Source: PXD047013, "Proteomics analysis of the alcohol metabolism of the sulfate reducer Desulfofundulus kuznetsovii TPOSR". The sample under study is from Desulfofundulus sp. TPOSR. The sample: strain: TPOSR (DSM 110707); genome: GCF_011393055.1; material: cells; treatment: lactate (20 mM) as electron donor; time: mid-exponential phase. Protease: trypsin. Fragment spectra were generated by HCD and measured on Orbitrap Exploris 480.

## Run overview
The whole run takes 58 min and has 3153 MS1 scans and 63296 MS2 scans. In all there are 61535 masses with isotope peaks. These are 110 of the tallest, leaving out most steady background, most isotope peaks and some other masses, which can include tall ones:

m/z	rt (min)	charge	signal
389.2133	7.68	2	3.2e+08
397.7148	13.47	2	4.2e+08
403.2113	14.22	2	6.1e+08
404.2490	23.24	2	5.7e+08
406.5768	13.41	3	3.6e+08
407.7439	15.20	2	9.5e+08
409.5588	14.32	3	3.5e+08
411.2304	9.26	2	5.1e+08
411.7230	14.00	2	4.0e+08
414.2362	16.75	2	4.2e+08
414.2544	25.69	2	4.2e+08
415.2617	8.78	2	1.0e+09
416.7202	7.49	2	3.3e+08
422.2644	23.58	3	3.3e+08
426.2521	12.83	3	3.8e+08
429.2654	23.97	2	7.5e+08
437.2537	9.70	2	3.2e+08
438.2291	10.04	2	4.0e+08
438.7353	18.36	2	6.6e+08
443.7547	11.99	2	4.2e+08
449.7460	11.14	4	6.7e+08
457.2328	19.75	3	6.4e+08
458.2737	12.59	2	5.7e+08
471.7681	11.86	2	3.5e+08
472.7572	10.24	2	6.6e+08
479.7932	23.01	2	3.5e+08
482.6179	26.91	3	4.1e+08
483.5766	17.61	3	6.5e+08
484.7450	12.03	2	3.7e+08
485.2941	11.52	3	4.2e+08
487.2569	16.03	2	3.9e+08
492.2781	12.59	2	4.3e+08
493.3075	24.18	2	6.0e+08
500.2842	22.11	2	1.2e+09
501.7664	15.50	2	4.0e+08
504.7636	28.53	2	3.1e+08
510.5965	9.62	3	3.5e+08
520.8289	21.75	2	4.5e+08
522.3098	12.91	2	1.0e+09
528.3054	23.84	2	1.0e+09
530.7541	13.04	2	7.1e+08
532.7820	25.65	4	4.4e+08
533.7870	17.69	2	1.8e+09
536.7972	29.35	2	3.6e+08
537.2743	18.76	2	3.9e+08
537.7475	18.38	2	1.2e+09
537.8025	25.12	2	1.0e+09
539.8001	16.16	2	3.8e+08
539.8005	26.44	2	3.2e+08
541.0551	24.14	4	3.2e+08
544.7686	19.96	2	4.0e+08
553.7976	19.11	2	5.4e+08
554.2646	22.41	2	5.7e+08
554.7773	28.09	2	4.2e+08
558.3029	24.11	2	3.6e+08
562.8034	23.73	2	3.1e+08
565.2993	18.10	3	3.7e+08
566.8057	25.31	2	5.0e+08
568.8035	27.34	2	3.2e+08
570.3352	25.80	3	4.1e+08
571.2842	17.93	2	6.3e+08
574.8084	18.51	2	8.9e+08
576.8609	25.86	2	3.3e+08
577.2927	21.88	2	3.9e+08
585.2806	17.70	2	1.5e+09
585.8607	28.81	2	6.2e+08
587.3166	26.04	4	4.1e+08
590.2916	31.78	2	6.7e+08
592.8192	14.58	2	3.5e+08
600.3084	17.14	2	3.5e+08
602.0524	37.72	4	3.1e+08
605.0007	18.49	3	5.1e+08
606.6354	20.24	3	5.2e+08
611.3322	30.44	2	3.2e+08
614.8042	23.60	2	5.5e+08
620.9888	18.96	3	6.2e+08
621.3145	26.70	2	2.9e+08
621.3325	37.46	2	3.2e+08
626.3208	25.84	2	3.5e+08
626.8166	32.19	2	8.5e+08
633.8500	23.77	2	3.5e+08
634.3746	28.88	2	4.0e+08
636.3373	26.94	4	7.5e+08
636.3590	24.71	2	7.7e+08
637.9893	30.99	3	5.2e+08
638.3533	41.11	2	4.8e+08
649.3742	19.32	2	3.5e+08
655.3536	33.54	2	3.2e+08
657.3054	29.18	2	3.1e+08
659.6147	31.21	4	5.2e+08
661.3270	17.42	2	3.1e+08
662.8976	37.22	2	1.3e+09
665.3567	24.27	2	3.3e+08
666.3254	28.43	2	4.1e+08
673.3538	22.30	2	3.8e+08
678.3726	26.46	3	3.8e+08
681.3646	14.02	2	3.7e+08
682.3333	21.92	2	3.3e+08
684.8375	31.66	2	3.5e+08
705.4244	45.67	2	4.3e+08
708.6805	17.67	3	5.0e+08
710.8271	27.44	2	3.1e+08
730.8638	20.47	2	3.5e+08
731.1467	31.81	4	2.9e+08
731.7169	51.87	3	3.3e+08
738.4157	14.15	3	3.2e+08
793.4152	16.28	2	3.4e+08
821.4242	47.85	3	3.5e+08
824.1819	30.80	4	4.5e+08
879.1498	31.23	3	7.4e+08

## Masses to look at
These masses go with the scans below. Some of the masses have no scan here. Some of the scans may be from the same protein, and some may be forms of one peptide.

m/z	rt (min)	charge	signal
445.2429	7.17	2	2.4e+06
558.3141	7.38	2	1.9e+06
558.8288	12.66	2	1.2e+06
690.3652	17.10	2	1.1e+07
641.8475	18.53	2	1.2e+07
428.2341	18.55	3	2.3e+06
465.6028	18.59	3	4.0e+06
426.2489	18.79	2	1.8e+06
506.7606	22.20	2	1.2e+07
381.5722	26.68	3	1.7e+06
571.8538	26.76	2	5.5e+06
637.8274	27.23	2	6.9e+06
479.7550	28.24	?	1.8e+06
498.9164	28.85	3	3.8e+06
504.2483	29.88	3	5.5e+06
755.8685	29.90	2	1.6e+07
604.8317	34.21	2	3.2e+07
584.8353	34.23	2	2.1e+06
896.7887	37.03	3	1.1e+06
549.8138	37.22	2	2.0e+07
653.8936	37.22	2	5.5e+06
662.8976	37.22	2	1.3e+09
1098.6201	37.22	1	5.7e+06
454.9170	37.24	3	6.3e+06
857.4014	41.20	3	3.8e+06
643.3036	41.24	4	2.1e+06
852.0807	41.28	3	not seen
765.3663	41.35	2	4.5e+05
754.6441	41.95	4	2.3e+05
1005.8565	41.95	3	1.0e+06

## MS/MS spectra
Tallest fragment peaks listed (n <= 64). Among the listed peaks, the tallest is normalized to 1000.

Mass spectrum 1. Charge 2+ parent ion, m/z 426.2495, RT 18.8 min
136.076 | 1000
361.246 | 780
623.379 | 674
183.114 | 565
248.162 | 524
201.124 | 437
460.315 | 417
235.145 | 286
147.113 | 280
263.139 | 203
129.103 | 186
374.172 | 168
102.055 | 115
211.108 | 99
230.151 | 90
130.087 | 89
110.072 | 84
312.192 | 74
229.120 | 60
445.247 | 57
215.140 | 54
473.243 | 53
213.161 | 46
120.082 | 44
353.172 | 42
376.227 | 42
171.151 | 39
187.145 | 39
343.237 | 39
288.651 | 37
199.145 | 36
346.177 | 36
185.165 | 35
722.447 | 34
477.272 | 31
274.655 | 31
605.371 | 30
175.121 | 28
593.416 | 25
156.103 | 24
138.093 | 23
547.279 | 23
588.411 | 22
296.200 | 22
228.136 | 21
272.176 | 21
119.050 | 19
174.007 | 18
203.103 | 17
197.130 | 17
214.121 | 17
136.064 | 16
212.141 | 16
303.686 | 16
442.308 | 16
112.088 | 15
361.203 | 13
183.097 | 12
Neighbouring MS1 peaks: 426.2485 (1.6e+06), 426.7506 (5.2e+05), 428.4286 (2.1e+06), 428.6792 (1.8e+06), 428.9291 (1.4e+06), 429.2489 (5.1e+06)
Ions assigned: 147.113 (y1+ +K), 248.162 (y2+ +T), 361.246 (y3+ +L), 460.315 (y4+ +V), 623.379 (y5+ +Y), 312.192 (y5++), 722.447 (y6+ +V), 229.120 (b2+ +EV), 129.103 (y1-H2O+), 130.087 (y1-NH3+), 230.151 (y2-H2O+), 343.237 (y3-H2O+), 442.308 (y4-H2O+), 605.371 (y5-H2O+), 211.108 (b2-H2O+), 374.172 (b3-H2O+), 473.243 (b4-H2O+), 102.055 (a1+), 201.124 (a2+), 185.165 (internal VL-CO), 187.145 (internal LT-CO), 197.130 (internal LT-H2O), 213.161 (internal VL), 215.140 (internal LT), 235.145 (internal VY-CO), 263.139 (internal VY), 376.227 (internal YVL), 477.272 (internal YVLT), 136.076 (Imm-Y)
Interpretation: EVYVLTK [99%]
Protein: Elongation factor Tu (tuf, A0A1M6M036, Desulfofundulus thermosubterraneus)

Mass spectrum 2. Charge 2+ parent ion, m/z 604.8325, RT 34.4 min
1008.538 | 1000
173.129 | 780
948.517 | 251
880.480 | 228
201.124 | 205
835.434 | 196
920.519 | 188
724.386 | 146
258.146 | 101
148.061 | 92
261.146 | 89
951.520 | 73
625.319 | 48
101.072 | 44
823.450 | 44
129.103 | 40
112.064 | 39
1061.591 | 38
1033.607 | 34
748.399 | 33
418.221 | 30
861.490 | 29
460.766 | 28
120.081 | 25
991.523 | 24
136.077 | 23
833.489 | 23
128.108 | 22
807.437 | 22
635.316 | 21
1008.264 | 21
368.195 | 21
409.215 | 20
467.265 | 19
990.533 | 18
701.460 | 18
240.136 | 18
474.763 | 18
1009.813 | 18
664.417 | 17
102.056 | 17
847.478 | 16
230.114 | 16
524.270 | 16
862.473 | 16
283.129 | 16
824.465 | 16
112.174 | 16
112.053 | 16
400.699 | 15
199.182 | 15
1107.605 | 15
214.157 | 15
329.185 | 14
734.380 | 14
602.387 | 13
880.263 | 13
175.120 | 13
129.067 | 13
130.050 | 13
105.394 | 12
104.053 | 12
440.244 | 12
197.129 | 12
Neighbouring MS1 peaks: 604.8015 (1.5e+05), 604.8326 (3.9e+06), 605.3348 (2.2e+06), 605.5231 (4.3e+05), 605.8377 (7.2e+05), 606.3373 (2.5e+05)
Ions assigned: no ion series assigned
Interpretation: no peptide assigned

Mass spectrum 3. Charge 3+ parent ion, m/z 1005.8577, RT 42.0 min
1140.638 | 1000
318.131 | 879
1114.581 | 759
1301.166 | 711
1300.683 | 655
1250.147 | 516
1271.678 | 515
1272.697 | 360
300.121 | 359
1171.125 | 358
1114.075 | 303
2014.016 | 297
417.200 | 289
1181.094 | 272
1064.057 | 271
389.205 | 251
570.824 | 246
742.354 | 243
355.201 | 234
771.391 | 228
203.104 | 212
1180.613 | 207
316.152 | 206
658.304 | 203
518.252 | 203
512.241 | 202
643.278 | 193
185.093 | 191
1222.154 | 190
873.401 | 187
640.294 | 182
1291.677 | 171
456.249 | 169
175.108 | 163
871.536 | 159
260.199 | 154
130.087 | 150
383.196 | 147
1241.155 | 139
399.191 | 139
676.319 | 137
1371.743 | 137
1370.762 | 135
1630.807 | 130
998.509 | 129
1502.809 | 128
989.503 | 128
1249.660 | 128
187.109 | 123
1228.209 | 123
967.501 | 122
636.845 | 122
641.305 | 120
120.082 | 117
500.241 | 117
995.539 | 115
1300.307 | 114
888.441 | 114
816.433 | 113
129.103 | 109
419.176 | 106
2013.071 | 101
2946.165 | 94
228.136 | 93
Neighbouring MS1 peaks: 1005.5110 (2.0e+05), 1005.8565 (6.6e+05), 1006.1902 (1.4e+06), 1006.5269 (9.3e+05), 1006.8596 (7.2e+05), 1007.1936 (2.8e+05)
Ions assigned: 260.199 (y2+ +IK), 871.536 (y7+), 1140.638 (y10+ +PGD), 570.824 (y10++), 1271.678 (y11+ +M), 1370.762 (y12+ +V), 1630.807 (y14+ +EM), 1114.075 (y20++), 1249.660 (y23++ +GTI), 203.104 (b2+ +TT), 318.131 (b3+ +D), 417.200 (b4+ +V), 518.252 (b5+ +T), 676.319 (b7+ +GT), 129.103 (y1-H2O+), 130.087 (y1-NH3+), 998.509 (y18-NH3++), 1241.155 (y23-NH3++), 1291.677 (y24-NH3++), 185.093 (b2-H2O+), 300.121 (b3-H2O+), 399.191 (b4-H2O+), 500.241 (b5-H2O+), 658.304 (b7-H2O+), 771.391 (b8-H2O+), 175.108 (a2+), 389.205 (a4+), 316.152 (internal TDV), 383.196 (internal PEGV), 512.241 (internal PEGVE), 643.278 (internal PEGVEM), 1114.581 (y20++ 13C)
Interpretation: TTDVTGTITLPEGVEMVMPGDNVRLEIK [90%]
Protein: Elongation factor Tu (tuf, A0A1M6M036, Desulfofundulus thermosubterraneus)

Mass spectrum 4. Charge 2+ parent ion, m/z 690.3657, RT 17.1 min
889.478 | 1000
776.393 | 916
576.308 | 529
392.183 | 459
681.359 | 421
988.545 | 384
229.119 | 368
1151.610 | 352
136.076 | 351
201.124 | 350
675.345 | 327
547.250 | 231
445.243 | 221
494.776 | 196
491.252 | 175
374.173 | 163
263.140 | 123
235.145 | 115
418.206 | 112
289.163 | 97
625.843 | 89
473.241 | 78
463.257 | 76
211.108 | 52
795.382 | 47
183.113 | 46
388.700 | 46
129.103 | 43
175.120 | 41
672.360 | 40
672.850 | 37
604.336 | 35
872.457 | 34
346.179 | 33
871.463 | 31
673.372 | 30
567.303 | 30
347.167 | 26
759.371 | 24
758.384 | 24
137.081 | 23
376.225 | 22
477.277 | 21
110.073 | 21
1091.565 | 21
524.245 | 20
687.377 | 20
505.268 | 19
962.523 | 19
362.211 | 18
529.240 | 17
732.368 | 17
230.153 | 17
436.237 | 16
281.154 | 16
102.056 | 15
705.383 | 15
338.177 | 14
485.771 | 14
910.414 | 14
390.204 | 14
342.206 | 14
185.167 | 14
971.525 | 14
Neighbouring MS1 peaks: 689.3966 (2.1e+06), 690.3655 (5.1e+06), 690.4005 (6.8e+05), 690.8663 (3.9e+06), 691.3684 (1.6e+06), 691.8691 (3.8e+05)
Against scan 1, this peptide measures about 528.23 Da heavier. Shared peaks include that scan's b2+. Shifted by that mass: that scan's y1+ to 675.345 (y6+ here), y2+ to 776.393 (y7+ here), y3+ to 889.478 (y8+ here), y4+ to 988.545 (y9+ here), y5+ to 1151.610 (y10+ here).
Ions assigned: 175.120 (y1+ +R), 289.163 (y3+ +GG), 418.206 (y4+ +E), 547.250 (y5+ +E), 675.345 (y6+ +K), 338.177 (y6++), 776.393 (y7+ +T), 388.700 (y7++), 889.478 (y8+ +L), 445.243 (y8++), 988.545 (y9+ +V), 494.776 (y9++), 1151.610 (y10+ +Y), 576.308 (y10++), 625.843 (y11++ +V), 229.119 (b2+ +EV), 392.183 (b3+ +Y), 491.252 (b4+ +V), 604.336 (b5+ +L), 705.383 (b6+ +T), 962.523 (b8+ +KE), 1091.565 (b9+ +E), 529.240 (y5-H2O+), 758.384 (y7-H2O+), 759.371 (y7-NH3+), 871.463 (y8-H2O+), 872.457 (y8-NH3+), 436.237 (y8-H2O++), 971.525 (y9-NH3+), 485.771 (y9-H2O++), 567.303 (y10-H2O++), 211.108 (b2-H2O+), 374.173 (b3-H2O+), 473.241 (b4-H2O+), 687.377 (b6-H2O+), 102.056 (a1+), 201.124 (a2+), 463.257 (a4+), 681.359 (precursor-H2O++), 230.153 (internal TK), 235.145 (internal VY-CO), 263.140 (internal VY), 362.211 (internal VYV), 376.225 (internal YVL), 136.076 (Imm-Y), 137.081 (Imm-Y 13C)
Interpretation: EVYVLTKEEGGR [99%]
Protein: Elongation factor Tu (tuf, A0A1M6M036, Desulfofundulus thermosubterraneus)

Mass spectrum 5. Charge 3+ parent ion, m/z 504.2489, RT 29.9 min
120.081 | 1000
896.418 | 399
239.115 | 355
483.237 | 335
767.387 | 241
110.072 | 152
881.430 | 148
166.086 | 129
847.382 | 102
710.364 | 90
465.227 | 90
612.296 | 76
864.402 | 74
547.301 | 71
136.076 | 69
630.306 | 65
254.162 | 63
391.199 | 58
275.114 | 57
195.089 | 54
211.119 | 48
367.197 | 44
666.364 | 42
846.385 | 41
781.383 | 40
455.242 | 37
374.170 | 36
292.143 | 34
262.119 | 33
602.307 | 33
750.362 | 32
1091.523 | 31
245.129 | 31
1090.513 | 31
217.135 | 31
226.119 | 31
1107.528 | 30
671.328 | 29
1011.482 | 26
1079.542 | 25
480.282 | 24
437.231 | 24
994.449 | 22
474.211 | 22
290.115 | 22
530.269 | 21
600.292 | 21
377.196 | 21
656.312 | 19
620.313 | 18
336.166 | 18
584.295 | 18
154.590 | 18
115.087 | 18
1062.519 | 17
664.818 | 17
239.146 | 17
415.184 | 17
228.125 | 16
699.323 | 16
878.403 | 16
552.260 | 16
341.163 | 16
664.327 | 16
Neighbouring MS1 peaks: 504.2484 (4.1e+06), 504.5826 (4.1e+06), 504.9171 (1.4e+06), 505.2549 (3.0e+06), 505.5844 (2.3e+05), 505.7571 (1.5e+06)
Ions assigned: 166.086 (y1+ +F), 391.199 (y3+ +PQ), 547.301 (y4+ +R), 710.364 (y5+ +Y), 767.387 (y6+ +G), 881.430 (y7+ +N), 239.115 (b2+ +HT), 336.166 (b3+ +P), 483.237 (b4+ +F), 630.306 (b5+ +F), 374.170 (y3-NH3+), 530.269 (y4-NH3+), 750.362 (y6-NH3+), 864.402 (y7-NH3+), 465.227 (b4-H2O+), 612.296 (b5-H2O+), 474.211 (b8-NH3++), 552.260 (b9-NH3++), 600.292 (b10-H2O++), 664.327 (b11-H2O++), 664.818 (b11-NH3++), 211.119 (a2+), 455.242 (a4+), 602.307 (a5+), 217.135 (internal PF-CO), 226.119 (internal PQ), 245.129 (internal PF), 254.162 (internal RP), 262.119 (internal FN), 377.196 (internal GYR), 110.072 (Imm-H), 120.081 (Imm-F), 136.076 (Imm-Y)
Interpretation: HTPFFNGYRPQF [99%]
Protein: Elongation factor Tu (tuf, A0A1M6M036, Desulfofundulus thermosubterraneus)

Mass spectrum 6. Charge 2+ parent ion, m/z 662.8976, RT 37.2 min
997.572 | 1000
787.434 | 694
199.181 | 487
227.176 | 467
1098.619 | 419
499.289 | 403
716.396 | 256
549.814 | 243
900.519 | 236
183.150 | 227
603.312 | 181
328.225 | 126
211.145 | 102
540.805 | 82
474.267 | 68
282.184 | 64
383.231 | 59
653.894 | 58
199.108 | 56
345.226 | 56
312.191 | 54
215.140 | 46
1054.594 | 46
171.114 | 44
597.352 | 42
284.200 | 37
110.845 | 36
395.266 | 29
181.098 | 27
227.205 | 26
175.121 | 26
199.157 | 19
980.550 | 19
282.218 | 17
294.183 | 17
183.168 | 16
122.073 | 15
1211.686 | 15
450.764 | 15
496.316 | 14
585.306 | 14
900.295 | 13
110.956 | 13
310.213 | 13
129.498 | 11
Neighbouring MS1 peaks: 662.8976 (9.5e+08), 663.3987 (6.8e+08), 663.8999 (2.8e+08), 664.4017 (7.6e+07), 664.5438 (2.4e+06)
Ions assigned: 175.121 (y1+ +R), 345.226 (y3+ +GL), 474.267 (y4+ +E), 603.312 (y5+ +E), 716.396 (y6+ +I), 787.434 (y7+ +A), 900.519 (y8+ +I), 450.764 (y8++), 997.572 (y9+ +P), 499.289 (y9++), 1098.619 (y10+ +T), 549.814 (y10++), 227.176 (b2+ +LI), 328.225 (b3+ +T), 585.306 (y5-H2O+), 540.805 (y10-H2O++), 597.352 (y11-H2O++), 310.213 (b3-H2O+), 199.181 (a2+), 653.894 (precursor-H2O++), 171.114 (internal GL), 181.098 (internal TP-H2O), 183.150 (internal PI-CO), 199.108 (internal TP), 211.145 (internal PI), 215.140 (internal IT), 282.184 (internal PIA), 294.183 (internal ITP-H2O), 312.191 (internal ITP), 383.231 (internal TPIA), 395.266 (internal PIAI)
Interpretation: LITPIAIEEGLR [99%]
Protein: Elongation factor Tu (tuf, A0A1M6M036, Desulfofundulus thermosubterraneus)

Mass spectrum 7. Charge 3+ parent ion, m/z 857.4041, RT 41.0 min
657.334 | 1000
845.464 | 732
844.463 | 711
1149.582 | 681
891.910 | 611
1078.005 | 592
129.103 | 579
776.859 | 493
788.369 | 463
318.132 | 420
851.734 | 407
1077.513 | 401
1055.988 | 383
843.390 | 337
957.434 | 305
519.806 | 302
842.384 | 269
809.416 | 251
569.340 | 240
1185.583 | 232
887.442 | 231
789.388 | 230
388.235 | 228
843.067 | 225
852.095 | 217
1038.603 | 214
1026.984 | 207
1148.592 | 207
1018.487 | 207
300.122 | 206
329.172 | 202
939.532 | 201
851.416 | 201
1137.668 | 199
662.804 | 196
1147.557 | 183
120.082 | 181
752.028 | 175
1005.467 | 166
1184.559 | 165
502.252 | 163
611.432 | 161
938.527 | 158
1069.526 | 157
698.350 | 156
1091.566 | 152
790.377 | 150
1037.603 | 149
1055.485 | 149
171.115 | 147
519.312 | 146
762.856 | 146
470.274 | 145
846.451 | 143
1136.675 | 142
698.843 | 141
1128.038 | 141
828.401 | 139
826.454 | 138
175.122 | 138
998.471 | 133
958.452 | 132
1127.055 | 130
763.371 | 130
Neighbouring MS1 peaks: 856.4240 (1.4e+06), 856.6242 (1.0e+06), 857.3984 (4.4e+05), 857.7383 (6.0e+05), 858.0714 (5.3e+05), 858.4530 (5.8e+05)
Ions assigned: 175.122 (y1+ +R), 388.235 (y3+ +NV), 657.334 (y6+ +PGD), 329.172 (y6++), 788.369 (y7+ +M), 887.442 (y8+ +V), 1018.487 (y9+ +M), 998.471 (y18++), 1026.984 (y19++ +G), 1077.513 (y20++ +T), 1127.055 (y21++ +V), 1184.559 (y22++ +D), 318.132 (b3+ +TTD), 789.388 (b8+), 300.122 (b3-H2O+), 851.416 (precursor-H2O+++), 851.734 (precursor-NH3+++), 1078.005 (y20++ 13C)
Interpretation: TTDVTGTITLPEGVEMVMPGDNVR with a potassium ion in place of a proton (+37.956 Da); the site is not settled [90%]
Protein: Elongation factor Tu (tuf, A0A1M6M036, Desulfofundulus thermosubterraneus)

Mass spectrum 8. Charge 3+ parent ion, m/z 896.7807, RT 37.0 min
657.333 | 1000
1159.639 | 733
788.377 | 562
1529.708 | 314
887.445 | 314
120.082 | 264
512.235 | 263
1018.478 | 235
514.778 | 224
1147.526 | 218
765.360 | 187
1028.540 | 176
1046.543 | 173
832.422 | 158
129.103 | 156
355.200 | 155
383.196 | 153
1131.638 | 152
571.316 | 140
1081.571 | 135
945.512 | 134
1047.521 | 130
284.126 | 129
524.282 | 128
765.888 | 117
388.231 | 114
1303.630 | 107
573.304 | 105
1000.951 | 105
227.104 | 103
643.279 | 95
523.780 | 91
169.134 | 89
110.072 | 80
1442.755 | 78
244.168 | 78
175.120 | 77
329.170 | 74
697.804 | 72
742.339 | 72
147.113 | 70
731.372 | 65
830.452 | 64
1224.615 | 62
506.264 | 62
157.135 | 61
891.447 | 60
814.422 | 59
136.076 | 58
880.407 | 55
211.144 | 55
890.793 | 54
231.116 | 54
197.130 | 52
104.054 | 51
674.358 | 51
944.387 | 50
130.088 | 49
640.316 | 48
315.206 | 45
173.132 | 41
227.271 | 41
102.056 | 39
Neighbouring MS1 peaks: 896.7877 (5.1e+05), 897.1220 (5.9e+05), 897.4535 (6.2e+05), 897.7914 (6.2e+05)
Compared with scan 7, the neutral mass is about 118.13 Da heavier. Shared peaks include that scan's y1+, y3+, y6+, y6++, y7+, y8+ and y9+.
Ions assigned: 175.120 (y1+ +R), 388.231 (y3+ +NV), 657.333 (y6+ +PGD), 329.170 (y6++), 788.377 (y7+ +M), 887.445 (y8+ +V), 1018.478 (y9+ +M), 1147.526 (y10+ +E), 1303.630 (y12+ +GV), 1529.708 (y14+ +PE), 765.360 (y14++), 573.304 (b5+), 674.358 (b6+ +T), 731.372 (b7+ +G), 832.422 (b8+ +T), 945.512 (b9+ +I), 1046.543 (b10+ +T), 523.780 (b10++), 1159.639 (b11+ +L), 1442.755 (b14+ +PEG), 640.316 (y6-NH3+), 814.422 (b8-H2O+), 1028.540 (b10-H2O+), 514.778 (b10-H2O++), 571.316 (b11-H2O++), 1131.638 (a11+), 890.793 (precursor-H2O+++), 211.144 (internal LP), 227.104 (internal PE), 231.116 (internal MV), 284.126 (internal PEG), 383.196 (internal PEGV), 512.235 (internal PEGVE), 643.279 (internal PEGVEM), 102.056 (Imm-E), 104.054 (Imm-M)
Interpretation: RTTDVTGTITLPEGVEMVMPGDNVR [90%]
Protein: Elongation factor Tu (tuf, A0A1M6M036, Desulfofundulus thermosubterraneus)

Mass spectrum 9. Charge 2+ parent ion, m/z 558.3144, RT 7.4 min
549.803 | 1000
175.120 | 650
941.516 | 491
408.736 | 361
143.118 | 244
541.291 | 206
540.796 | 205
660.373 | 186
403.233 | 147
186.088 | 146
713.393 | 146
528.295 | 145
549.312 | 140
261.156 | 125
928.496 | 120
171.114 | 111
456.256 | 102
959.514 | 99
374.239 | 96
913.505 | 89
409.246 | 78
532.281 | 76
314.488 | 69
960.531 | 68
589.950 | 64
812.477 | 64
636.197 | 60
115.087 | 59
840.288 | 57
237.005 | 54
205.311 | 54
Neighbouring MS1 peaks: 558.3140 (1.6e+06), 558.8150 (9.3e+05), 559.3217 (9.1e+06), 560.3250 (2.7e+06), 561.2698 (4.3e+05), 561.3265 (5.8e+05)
Ions assigned: no ion series assigned
Interpretation: none found

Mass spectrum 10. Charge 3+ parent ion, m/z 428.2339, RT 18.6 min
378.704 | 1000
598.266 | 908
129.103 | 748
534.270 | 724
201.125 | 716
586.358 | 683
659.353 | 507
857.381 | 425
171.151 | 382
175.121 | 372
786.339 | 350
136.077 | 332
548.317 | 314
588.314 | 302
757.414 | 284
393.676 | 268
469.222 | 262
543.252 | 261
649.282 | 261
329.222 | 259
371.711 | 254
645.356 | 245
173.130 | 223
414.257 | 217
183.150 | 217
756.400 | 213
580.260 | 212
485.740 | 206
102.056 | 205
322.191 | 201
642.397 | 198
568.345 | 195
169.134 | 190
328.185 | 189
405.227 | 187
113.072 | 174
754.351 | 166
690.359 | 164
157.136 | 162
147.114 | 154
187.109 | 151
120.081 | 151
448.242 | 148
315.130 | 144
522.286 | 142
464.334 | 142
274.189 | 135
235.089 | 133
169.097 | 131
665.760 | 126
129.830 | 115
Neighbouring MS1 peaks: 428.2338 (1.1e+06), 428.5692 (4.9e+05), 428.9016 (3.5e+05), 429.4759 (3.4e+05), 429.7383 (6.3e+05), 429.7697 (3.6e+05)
Ions assigned: 175.121 (y1+ +R), 322.191 (y2+ +F), 469.222 (y3+ +M(+15.99)), 598.266 (y4+ +E), 754.351 (y6+ +GV), 329.222 (b3+ +KTV), 586.358 (b6+ +VTG), 405.227 (y3-CH4SO+), 534.270 (y4-CH4SO+), 580.260 (y4-H2O+), 690.359 (y6-CH4SO+), 568.345 (b6-H2O+), 102.056 (Imm-E), 120.081 (Imm-F)
Interpretation: KTVVTGVEM(+15.99)FR [99%]
Protein: Elongation factor Tu (tuf, A0A1M6M036, Desulfofundulus thermosubterraneus)

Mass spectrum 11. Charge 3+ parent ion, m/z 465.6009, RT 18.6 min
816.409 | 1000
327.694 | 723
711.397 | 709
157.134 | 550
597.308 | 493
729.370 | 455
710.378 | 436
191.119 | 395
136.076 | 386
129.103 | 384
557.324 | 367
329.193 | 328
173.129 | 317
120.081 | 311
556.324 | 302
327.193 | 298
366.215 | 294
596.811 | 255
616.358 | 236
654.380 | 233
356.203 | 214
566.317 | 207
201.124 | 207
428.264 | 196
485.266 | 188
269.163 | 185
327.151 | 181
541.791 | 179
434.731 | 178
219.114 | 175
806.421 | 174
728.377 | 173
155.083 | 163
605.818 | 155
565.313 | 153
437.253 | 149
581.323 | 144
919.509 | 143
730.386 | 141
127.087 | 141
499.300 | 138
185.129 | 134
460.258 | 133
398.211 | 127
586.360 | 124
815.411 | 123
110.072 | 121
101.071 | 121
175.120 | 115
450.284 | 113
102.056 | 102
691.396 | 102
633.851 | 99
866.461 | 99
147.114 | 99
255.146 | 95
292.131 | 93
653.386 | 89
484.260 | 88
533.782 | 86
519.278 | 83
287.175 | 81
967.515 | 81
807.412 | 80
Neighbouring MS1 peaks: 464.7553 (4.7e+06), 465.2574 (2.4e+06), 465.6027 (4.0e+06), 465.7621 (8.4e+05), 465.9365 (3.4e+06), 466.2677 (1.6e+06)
Relative to scan 10, the neutral mass is about 112.10 Da heavier. The peaks in common include that scan's b6+. Shifted by that mass: that scan's y3+ to 581.323 (y4+ here), y4+ to 710.378 (y5+ here), y6+ to 866.461 (y7+ here).
Ions assigned: 147.114 (y1+ +K), 450.284 (y3+ +FR), 581.323 (y4+ +M), 710.378 (y5+ +E), 866.461 (y7+ +GV), 967.515 (y8+ +T), 484.260 (y8++), 533.782 (y9++ +V), 633.851 (y11++ +TV), 586.360 (b6+), 129.103 (y1-H2O+), 102.056 (Imm-E), 120.081 (Imm-F)
Interpretation: KTVVTGVEMFRK [90%]
Protein: Elongation factor Tu (tuf, A0A1M6M036, Desulfofundulus thermosubterraneus)

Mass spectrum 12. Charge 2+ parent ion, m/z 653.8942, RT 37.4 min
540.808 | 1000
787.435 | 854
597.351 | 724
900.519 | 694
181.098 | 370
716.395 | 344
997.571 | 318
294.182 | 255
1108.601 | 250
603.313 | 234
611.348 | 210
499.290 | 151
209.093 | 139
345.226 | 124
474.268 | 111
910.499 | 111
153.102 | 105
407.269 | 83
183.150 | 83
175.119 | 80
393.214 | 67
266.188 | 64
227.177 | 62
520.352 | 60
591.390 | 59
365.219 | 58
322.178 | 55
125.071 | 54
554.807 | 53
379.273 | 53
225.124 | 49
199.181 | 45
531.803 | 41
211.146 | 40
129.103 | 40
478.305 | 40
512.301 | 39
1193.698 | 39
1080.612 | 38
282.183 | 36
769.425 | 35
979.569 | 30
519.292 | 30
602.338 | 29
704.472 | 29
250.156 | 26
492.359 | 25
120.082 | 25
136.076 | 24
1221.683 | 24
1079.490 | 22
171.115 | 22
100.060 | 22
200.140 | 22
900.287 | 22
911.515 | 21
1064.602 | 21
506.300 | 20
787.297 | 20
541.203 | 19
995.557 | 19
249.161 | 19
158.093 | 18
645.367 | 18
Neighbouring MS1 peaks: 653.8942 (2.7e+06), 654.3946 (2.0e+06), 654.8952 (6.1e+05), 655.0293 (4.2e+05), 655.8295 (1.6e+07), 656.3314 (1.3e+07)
Relative to scan 6, the neutral mass is about 18.01 Da lighter. Recurring here: that scan's y3+, y4+, y5+, y6+, y7+, y8+, y9+ and y9++. Shifted by that mass, divided by the ion's charge: that scan's y10+ to 1080.612, y10++ to 540.808.
Ions assigned: 175.119 (y1+ +R), 345.226 (y3+ +GL), 474.268 (y4+ +E), 603.313 (y5+ +E), 716.395 (y6+ +I), 787.435 (y7+ +A), 900.519 (y8+ +I), 997.571 (y9+ +P), 499.290 (y9++), 1080.612 (y10+ +T(-18.01)), 540.808 (y10++), 1193.698 (y11+ +I), 597.351 (y11++), 227.177 (b2+ +LI), 407.269 (b4+ +T(-18.01)P), 520.352 (b5+ +I), 591.390 (b6+ +A), 704.472 (b7+ +I), 158.093 (y1-NH3+), 769.425 (y7-H2O+), 979.569 (y9-H2O+), 531.803 (y10-H2O++), 199.181 (a2+), 379.273 (a4+), 492.359 (a5+), 153.102 (internal T(-18.01)P-CO), 171.115 (internal GL), 181.098 (internal T(-18.01)P), 183.150 (internal PI-CO), 211.146 (internal PI), 282.183 (internal PIA), 294.182 (internal IT(-18.01)P), 365.219 (internal T(-18.01)PIA)
Interpretation: LIT(-18.01)PIAIEEGLR [90%]
Protein: Elongation factor Tu (tuf, A0A1M6M036, Desulfofundulus thermosubterraneus)

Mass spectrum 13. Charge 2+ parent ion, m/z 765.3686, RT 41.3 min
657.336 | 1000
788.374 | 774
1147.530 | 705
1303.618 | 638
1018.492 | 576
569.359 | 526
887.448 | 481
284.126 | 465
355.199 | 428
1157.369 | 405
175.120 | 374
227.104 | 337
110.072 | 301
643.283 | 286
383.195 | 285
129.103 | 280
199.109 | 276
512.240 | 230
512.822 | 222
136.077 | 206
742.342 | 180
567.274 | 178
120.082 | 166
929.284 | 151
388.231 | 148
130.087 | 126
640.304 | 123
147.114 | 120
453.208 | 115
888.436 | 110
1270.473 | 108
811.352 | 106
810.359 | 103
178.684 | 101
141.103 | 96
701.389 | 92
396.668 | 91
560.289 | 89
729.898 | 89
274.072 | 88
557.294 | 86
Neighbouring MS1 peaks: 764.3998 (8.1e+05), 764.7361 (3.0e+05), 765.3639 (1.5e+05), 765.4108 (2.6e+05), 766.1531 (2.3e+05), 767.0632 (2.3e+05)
Against scan 8, the neutral mass is about 1158.60 Da lighter. The peaks in common include scan 8's y1+, y3+, y6+, y7+, y8+, y9+, y10+ and y12+.
Ions assigned: 175.120 (y1+ +R), 388.231 (y3+ +NV), 560.289 (y5+ +GD), 657.336 (y6+ +P), 788.374 (y7+ +M), 887.448 (y8+ +V), 1018.492 (y9+ +M), 1147.530 (y10+ +E), 1303.618 (y12+ +GV), 227.104 (b2+ +PE), 284.126 (b3+ +G), 383.195 (b4+ +V), 512.240 (b5+ +E), 643.283 (b6+ +M), 742.342 (b7+ +V), 640.304 (y6-NH3+), 199.109 (a2+), 355.199 (a4+)
Interpretation: PEGVEMVMPGDNVR [90%]
Protein: Elongation factor Tu (tuf, A0A1M6M036, Desulfofundulus thermosubterraneus)

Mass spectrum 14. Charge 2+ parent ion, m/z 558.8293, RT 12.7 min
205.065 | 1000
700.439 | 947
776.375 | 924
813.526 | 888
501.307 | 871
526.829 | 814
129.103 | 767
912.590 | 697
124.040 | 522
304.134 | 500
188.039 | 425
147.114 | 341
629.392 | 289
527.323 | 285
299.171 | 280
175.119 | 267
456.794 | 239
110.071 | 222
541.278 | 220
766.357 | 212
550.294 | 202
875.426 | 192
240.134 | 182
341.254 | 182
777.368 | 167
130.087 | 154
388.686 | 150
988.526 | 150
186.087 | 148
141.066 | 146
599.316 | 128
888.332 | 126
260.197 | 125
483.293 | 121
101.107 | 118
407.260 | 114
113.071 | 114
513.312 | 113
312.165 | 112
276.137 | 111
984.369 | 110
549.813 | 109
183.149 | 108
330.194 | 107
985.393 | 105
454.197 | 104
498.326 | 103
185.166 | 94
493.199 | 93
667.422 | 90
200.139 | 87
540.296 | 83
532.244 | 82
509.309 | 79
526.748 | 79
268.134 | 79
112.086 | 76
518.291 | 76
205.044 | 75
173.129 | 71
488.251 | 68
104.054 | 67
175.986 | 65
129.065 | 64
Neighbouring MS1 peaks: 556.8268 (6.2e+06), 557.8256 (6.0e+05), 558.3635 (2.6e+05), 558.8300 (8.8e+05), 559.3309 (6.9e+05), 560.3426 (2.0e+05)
Ions assigned: 147.114 (y1+ +K), 260.197 (y2+ +I), 501.307 (y5+ +PGS), 629.392 (y6+ +K), 700.439 (y7+ +A), 813.526 (y8+ +L), 407.260 (y8++), 912.590 (y9+ +V), 456.794 (y9++), 205.065 (b2+ +GM(+15.99)), 304.134 (b3+ +V), 488.251 (b5+ +LA), 129.103 (y1-H2O+), 130.087 (y1-NH3+), 483.293 (y5-H2O+), 141.066 (b2-CH4SO+), 240.134 (b3-CH4SO+), 599.316 (b6-NH3+), 276.137 (a3+), 526.829 (precursor-CH4SO++), 549.813 (precursor-H2O++), 200.139 (internal AK), 101.107 (Imm-K), 104.054 (Imm-M)
Interpretation: GM(+15.99)VLAKPGSIK [99%]
Protein: Elongation factor Tu (tuf, A0A1M6M036, Desulfofundulus thermosubterraneus)

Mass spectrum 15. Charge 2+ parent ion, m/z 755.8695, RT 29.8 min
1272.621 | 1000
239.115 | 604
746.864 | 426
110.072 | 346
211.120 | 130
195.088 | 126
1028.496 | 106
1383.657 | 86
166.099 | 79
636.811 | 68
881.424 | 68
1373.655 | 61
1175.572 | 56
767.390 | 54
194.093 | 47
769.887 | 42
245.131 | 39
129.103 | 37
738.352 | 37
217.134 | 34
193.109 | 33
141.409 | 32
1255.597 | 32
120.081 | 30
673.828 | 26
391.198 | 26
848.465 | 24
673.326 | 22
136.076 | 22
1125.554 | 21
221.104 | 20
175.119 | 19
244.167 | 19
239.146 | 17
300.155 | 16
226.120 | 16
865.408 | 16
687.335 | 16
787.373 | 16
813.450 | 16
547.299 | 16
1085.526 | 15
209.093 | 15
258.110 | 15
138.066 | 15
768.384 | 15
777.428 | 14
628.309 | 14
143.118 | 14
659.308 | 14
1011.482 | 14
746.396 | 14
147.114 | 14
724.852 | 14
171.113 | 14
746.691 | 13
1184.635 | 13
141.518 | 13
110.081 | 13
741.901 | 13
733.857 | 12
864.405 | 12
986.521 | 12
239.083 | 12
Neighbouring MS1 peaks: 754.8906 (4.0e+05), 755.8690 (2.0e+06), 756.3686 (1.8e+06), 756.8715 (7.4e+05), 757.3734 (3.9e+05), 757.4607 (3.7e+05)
The same neutral mass as scan 5, at another charge and at about the same time. Recurring here: that scan's b2+, y3+, y4+, y6+ and y7+.
Ions assigned: 391.198 (y3+ +PQF), 547.299 (y4+ +R), 767.390 (y6+ +GY), 881.424 (y7+ +N), 1028.496 (y8+ +F), 1175.572 (y9+ +F), 1272.621 (y10+ +P), 636.811 (y10++), 1373.655 (y11+ +T), 687.335 (y11++), 239.115 (b2+ +HT), 673.326 (b11++), 864.405 (y7-NH3+), 1011.482 (y8-NH3+), 1255.597 (y10-NH3+), 628.309 (y10-NH3++), 221.104 (b2-H2O+), 211.120 (a2+), 746.864 (precursor-H2O++), 217.134 (internal PF-CO), 226.120 (internal PQ), 245.131 (internal PF), 110.072 (Imm-H), 120.081 (Imm-F), 136.076 (Imm-Y), 673.828 (b11++ 13C)
Interpretation: HTPFFNGYRPQF [99%]
Protein: Elongation factor Tu (tuf, A0A1M6M036, Desulfofundulus thermosubterraneus)

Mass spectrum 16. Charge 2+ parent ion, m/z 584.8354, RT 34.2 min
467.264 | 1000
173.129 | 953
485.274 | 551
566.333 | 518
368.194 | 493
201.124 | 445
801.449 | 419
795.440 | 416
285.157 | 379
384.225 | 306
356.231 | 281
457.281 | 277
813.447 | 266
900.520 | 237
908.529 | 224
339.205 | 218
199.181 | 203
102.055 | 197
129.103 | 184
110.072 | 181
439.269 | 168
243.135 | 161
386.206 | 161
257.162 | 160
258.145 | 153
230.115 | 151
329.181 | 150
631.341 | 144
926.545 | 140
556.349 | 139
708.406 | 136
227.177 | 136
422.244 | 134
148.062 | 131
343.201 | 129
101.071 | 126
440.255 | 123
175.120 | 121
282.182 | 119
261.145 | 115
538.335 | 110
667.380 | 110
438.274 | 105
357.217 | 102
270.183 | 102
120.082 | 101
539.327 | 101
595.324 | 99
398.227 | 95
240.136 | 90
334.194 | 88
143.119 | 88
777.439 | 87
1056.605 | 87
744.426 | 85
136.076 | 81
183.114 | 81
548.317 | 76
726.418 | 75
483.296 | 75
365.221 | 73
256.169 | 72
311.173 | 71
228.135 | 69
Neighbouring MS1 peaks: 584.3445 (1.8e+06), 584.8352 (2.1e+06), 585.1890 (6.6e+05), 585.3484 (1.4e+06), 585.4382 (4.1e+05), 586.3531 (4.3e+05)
Ions assigned: 148.062 (y1+ +E), 261.145 (y2+ +I), 201.124 (b2+ +TV), 258.145 (b3+ +G), 329.181 (b4+ +A), 386.206 (b5+ +G), 485.274 (b6+ +V), 667.380 (b8+ +VT(-18.01)), 795.440 (b9+ +Q), 908.529 (b10+ +I), 243.135 (y2-H2O+), 183.114 (b2-H2O+), 240.136 (b3-H2O+), 311.173 (b4-H2O+), 368.194 (b5-H2O+), 467.264 (b6-H2O+), 566.333 (b7-H2O+), 777.439 (b9-H2O+), 173.129 (a2+), 457.281 (a6+), 199.181 (internal II-CO), 227.177 (internal II), 228.135 (internal VGA), 256.169 (internal GVV), 282.182 (internal VVT(-18.01)), 285.157 (internal VGAG), 339.205 (internal GVVT(-18.01)), 438.274 (internal T(-18.01)QII), 101.071 (Imm-Q), 102.055 (Imm-E)
Interpretation: TVGAGVVT(-18.01)QIIE [55%]; else anything else [45%]
Protein: Elongation factor Tu (tuf, A0A1M6M036, Desulfofundulus thermosubterraneus), if the peptide is right

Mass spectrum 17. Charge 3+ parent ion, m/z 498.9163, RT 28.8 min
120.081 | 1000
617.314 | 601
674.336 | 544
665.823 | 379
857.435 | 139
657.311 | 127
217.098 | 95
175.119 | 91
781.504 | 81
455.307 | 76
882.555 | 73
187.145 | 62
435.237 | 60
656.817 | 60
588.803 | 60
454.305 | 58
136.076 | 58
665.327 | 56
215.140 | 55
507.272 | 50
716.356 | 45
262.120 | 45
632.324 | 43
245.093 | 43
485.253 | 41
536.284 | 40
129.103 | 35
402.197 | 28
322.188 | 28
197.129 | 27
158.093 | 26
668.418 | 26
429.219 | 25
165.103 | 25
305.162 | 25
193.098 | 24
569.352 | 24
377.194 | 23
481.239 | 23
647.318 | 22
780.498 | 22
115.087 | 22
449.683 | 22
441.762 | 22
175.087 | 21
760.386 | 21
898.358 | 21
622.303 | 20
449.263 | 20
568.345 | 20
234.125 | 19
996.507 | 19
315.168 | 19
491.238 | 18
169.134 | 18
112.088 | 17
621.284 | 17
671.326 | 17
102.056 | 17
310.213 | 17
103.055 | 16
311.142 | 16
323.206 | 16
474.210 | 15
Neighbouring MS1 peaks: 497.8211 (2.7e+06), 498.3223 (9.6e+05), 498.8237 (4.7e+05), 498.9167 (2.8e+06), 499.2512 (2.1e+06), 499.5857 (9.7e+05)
Ions assigned: 175.119 (y1+ +R), 322.188 (y2+ +F), 485.253 (y3+ +Y), 632.324 (y4+ +F), 760.386 (y5+ +Q), 857.435 (y6+ +P), 429.219 (y6++), 507.272 (y7++ +R), 588.803 (y8++ +Y), 617.314 (y9++ +G), 674.336 (y10++ +N), 262.120 (b2+ +FN), 158.093 (y1-NH3+), 305.162 (y2-NH3+), 996.507 (y7-NH3+), 665.823 (y10-NH3++), 245.093 (b2-NH3+), 621.284 (b5-NH3+), 311.142 (b5-NH3++), 234.125 (a2+), 377.194 (internal GYR), 491.238 (internal NGYR), 112.088 (Imm-R-NH3), 120.081 (Imm-F), 136.076 (Imm-Y)
Interpretation: FNGYRPQFYFR [99%]
Protein: Elongation factor Tu (tuf, A0A1M6M036, Desulfofundulus thermosubterraneus)

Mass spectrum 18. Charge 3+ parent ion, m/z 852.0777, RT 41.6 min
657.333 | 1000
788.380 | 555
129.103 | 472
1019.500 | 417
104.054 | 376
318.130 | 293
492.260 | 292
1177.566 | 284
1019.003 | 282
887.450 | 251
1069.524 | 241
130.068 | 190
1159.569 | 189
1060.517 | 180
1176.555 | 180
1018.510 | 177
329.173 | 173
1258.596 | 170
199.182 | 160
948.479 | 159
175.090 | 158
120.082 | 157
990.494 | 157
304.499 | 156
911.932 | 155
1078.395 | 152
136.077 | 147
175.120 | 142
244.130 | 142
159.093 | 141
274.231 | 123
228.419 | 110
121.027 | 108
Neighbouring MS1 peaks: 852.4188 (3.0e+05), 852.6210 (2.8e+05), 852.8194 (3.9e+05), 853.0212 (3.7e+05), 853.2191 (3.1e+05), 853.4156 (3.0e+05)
Ions assigned: 175.120 (y1+ +R), 657.333 (y6+), 329.173 (y6++), 788.380 (y7+ +M), 887.450 (y8+ +V), 1018.510 (y9+ +M), 990.494 (y18++), 1019.003 (y19++ +G), 1069.524 (y20++ +T), 1176.555 (y22++ +DV), 318.130 (b3+ +TTD), 1060.517 (y20-H2O++), 104.054 (Imm-M), 1019.500 (y19++ 13C)
Interpretation: TTDVTGTITLPEGVEMVMPGDNVR and a sodium ion in place of a proton (+21.982 Da), position not fixed by the fragments [40%]; else anything else [60%]
Protein: Elongation factor Tu (tuf, A0A1M6M036, Desulfofundulus thermosubterraneus), if the peptide is right

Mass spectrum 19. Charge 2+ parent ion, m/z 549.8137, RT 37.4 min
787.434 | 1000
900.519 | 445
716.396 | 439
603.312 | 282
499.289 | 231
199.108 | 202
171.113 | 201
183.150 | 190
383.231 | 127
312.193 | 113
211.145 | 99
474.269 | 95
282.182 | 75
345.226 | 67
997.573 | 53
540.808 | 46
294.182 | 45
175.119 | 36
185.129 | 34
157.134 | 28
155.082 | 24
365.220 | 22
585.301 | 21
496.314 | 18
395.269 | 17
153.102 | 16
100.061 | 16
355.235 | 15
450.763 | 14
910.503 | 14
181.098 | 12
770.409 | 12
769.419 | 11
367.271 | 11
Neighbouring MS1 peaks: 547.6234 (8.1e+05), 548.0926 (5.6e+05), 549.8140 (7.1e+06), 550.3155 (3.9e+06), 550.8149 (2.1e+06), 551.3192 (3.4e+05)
Against scan 6, this peptide measures about 226.17 Da lighter. The two peak together, so the shorter may have broken off the longer in the ion source. The peaks in common include that scan's y4+, y5+, y6+, y7+, y8+, y8++, y9+ and y9++.
Ions assigned: 175.119 (y1+ +R), 345.226 (y3+ +GL), 474.269 (y4+ +E), 603.312 (y5+ +E), 716.396 (y6+ +I), 787.434 (y7+ +A), 900.519 (y8+ +I), 450.763 (y8++), 997.573 (y9+ +P), 499.289 (y9++), 199.108 (b2+ +TP), 312.193 (b3+ +I), 383.231 (b4+ +A), 496.314 (b5+ +I), 585.301 (y5-H2O+), 769.419 (y7-H2O+), 770.409 (y7-NH3+), 181.098 (b2-H2O+), 294.182 (b3-H2O+), 365.220 (b4-H2O+), 171.113 (a2+), 355.235 (a4+), 540.808 (precursor-H2O++), 157.134 (internal IA-CO), 183.150 (internal PI-CO), 185.129 (internal IA), 211.145 (internal PI), 282.182 (internal PIA), 395.269 (internal PIAI)
Interpretation: TPIAIEEGLR [99%]
Protein: Elongation factor Tu (tuf, A0A1M6M036, Desulfofundulus thermosubterraneus)

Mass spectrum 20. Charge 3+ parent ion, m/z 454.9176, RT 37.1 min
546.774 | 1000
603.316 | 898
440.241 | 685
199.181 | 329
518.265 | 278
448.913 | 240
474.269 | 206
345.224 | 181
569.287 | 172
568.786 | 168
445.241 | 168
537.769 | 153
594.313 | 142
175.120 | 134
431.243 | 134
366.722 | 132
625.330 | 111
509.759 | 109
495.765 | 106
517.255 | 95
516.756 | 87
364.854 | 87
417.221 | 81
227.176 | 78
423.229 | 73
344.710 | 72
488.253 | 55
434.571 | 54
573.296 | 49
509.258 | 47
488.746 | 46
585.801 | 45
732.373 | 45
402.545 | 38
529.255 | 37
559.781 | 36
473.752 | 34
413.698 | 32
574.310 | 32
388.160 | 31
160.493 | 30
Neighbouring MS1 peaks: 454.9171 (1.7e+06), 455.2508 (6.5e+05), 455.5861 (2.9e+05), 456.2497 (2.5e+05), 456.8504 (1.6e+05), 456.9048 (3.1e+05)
Against scan 6, the neutral mass is about 37.95 Da heavier. Recurring here: that scan's b2+, y1+, y3+ and y4+. Shifted by that mass, divided by the ion's charge: that scan's y9++ to 518.265, y10++ to 568.786.
Ions assigned: 175.120 (y1+ +R), 345.224 (y3+ +GL), 474.269 (y4+ +E), 518.265 (y9++), 568.786 (y10++ +T), 625.330 (y11++ +I), 417.221 (y11+++), 227.176 (b2+ +LI), 509.258 (y9-H2O++), 559.781 (y10-H2O++), 199.181 (a2+), 448.913 (precursor-H2O+++), 569.287 (y10++ 13C)
Interpretation: LITPIAIEEGLR + a calcium ion in place of two protons (+37.947 Da) (site open) [90%]
Protein: Elongation factor Tu (tuf, A0A1M6M036, Desulfofundulus thermosubterraneus)

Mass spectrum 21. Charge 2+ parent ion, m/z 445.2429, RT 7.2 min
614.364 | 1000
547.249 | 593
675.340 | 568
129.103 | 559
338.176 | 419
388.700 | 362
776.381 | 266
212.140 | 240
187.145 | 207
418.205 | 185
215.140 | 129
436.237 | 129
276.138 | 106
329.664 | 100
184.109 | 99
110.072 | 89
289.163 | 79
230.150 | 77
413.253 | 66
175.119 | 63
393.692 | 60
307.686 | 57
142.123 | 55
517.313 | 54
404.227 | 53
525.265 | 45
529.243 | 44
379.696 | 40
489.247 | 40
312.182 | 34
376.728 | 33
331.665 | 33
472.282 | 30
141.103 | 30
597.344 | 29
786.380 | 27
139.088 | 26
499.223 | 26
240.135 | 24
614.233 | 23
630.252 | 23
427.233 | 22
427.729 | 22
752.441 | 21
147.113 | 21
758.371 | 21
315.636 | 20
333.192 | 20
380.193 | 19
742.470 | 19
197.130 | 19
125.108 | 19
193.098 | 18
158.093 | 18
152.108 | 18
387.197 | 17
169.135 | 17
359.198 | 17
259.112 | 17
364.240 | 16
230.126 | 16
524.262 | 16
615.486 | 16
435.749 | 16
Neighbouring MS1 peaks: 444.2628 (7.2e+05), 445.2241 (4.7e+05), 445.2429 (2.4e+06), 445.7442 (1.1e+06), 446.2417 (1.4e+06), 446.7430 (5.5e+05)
Compared with scan 4, this peptide measures about 490.25 Da lighter. Recurring here: that scan's y1+, y3+, y4+, y5+, y6+, y6++ and y7++. Shifted by that mass: scan 4's b6+ to 215.140 (b2+ here), b8+ to 472.282 (b4+ here).
Ions assigned: 175.119 (y1+ +R), 289.163 (y3+ +GG), 418.205 (y4+ +E), 547.249 (y5+ +E), 675.340 (y6+ +K), 338.176 (y6++), 388.700 (y7++ +T), 215.140 (b2+ +LT), 472.282 (b4+ +KE), 158.093 (y1-NH3+), 529.243 (y5-H2O+), 329.664 (y6-NH3++), 379.696 (y7-H2O++), 197.130 (b2-H2O+), 187.145 (a2+), 436.237 (precursor-H2O++), 212.140 (internal TK-H2O), 230.150 (internal TK)
Interpretation: LTKEEGGR [99%]
Protein: Elongation factor Tu (tuf, A0A1M6M036, Desulfofundulus thermosubterraneus)

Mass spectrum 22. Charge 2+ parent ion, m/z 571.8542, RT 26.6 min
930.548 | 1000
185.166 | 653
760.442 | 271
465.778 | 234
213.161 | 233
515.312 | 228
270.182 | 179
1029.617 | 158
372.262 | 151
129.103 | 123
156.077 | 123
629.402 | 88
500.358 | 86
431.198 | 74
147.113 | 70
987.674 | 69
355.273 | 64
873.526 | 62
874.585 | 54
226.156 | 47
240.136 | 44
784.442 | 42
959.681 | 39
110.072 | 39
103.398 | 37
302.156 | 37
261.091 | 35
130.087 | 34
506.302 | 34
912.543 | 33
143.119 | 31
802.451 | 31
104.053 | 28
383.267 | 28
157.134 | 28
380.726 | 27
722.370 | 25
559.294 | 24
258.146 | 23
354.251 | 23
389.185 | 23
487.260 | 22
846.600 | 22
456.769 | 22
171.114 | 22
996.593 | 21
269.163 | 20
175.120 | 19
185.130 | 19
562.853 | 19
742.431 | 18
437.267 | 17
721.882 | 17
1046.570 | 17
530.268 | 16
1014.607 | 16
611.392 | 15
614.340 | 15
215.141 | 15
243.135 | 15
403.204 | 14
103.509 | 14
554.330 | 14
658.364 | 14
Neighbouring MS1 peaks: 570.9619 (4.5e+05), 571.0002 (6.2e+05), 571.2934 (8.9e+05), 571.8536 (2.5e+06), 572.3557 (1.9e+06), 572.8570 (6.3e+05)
Ions assigned: 147.113 (y1+ +K), 372.262 (y3+ +PK), 500.358 (y4+ +K), 629.402 (y5+ +E), 760.442 (y6+ +M), 380.726 (y6++), 873.526 (y7+ +L), 437.267 (y7++), 930.548 (y8+ +G), 465.778 (y8++), 1029.617 (y9+ +V), 515.312 (y9++), 213.161 (b2+ +IV), 270.182 (b3+ +G), 383.267 (b4+ +L), 996.593 (b9+), 129.103 (y1-H2O+), 130.087 (y1-NH3+), 354.251 (y3-H2O+), 611.392 (y5-H2O+), 742.431 (y6-H2O+), 912.543 (y8-H2O+), 456.769 (y8-H2O++), 506.302 (y9-H2O++), 185.166 (a2+), 355.273 (a4+), 562.853 (precursor-H2O++), 143.119 (internal GL-CO), 171.114 (internal GL), 226.156 (internal KP), 240.136 (internal EK-H2O), 258.146 (internal EK), 261.091 (internal ME), 302.156 (internal GLM), 389.185 (internal MEK), 431.198 (internal GLME), 104.053 (Imm-M)
Interpretation: IVGLMEKPKK [99%]
Protein: Elongation factor Tu (tuf, A0A1M6M036, Desulfofundulus thermosubterraneus)

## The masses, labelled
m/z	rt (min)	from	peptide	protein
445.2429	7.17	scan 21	LTKEEGGR	tuf
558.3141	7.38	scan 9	unlabelled	-
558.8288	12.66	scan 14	GM(+15.99)VLAKPGSIK	tuf
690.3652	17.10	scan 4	EVYVLTKEEGGR	tuf
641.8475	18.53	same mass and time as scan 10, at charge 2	KTVVTGVEM(+15.99)FR	tuf
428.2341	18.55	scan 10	KTVVTGVEM(+15.99)FR	tuf
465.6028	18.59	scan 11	KTVVTGVEMFRK	tuf
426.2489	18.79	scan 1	EVYVLTK	tuf
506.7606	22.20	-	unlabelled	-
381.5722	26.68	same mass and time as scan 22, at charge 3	IVGLMEKPKK	tuf
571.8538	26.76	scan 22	IVGLMEKPKK	tuf
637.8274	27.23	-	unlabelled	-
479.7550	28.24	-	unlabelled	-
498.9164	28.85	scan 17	FNGYRPQFYFR	tuf
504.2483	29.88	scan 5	HTPFFNGYRPQF	tuf
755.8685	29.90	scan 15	HTPFFNGYRPQF	tuf
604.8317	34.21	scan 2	unlabelled	-
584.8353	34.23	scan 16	TVGAGVVT(-18.01)QIIE (uncertain)	tuf, if the peptide is right
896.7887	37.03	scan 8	RTTDVTGTITLPEGVEMVMPGDNVR	tuf
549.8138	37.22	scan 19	TPIAIEEGLR	tuf
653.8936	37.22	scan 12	LIT(-18.01)PIAIEEGLR	tuf
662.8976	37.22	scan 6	LITPIAIEEGLR	tuf
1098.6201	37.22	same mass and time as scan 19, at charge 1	TPIAIEEGLR	tuf
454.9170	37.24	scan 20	LITPIAIEEGLR with a calcium ion in place of two protons (+37.947 Da); the site is not settled	tuf
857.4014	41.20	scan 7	TTDVTGTITLPEGVEMVMPGDNVR + a potassium ion in place of a proton (+37.956 Da) (site open)	tuf
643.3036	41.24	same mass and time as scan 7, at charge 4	TTDVTGTITLPEGVEMVMPGDNVR + a potassium ion in place of a proton (+37.956 Da) (site open)	tuf
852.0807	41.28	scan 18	TTDVTGTITLPEGVEMVMPGDNVR with a sodium ion in place of a proton (+21.982 Da); the site is not settled (only a guess)	tuf, if the peptide is right
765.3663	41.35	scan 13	PEGVEMVMPGDNVR	tuf
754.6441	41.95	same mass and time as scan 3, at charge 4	TTDVTGTITLPEGVEMVMPGDNVRLEIK	tuf
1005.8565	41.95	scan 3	TTDVTGTITLPEGVEMVMPGDNVRLEIK	tuf

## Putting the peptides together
- Scans 1, 3, 4, 5, 6, 7, 8, 10, 11, 12, 13, 14, 15, 17, 19, 20, 21 and 22: 15 peptides of Elongation factor Tu (tuf, A0A1M6M036, Desulfofundulus thermosubterraneus). These scans cover residues 250-270, 296-306 and 314-380 of its 400 residues. Scans 16 and 18 may belong here too.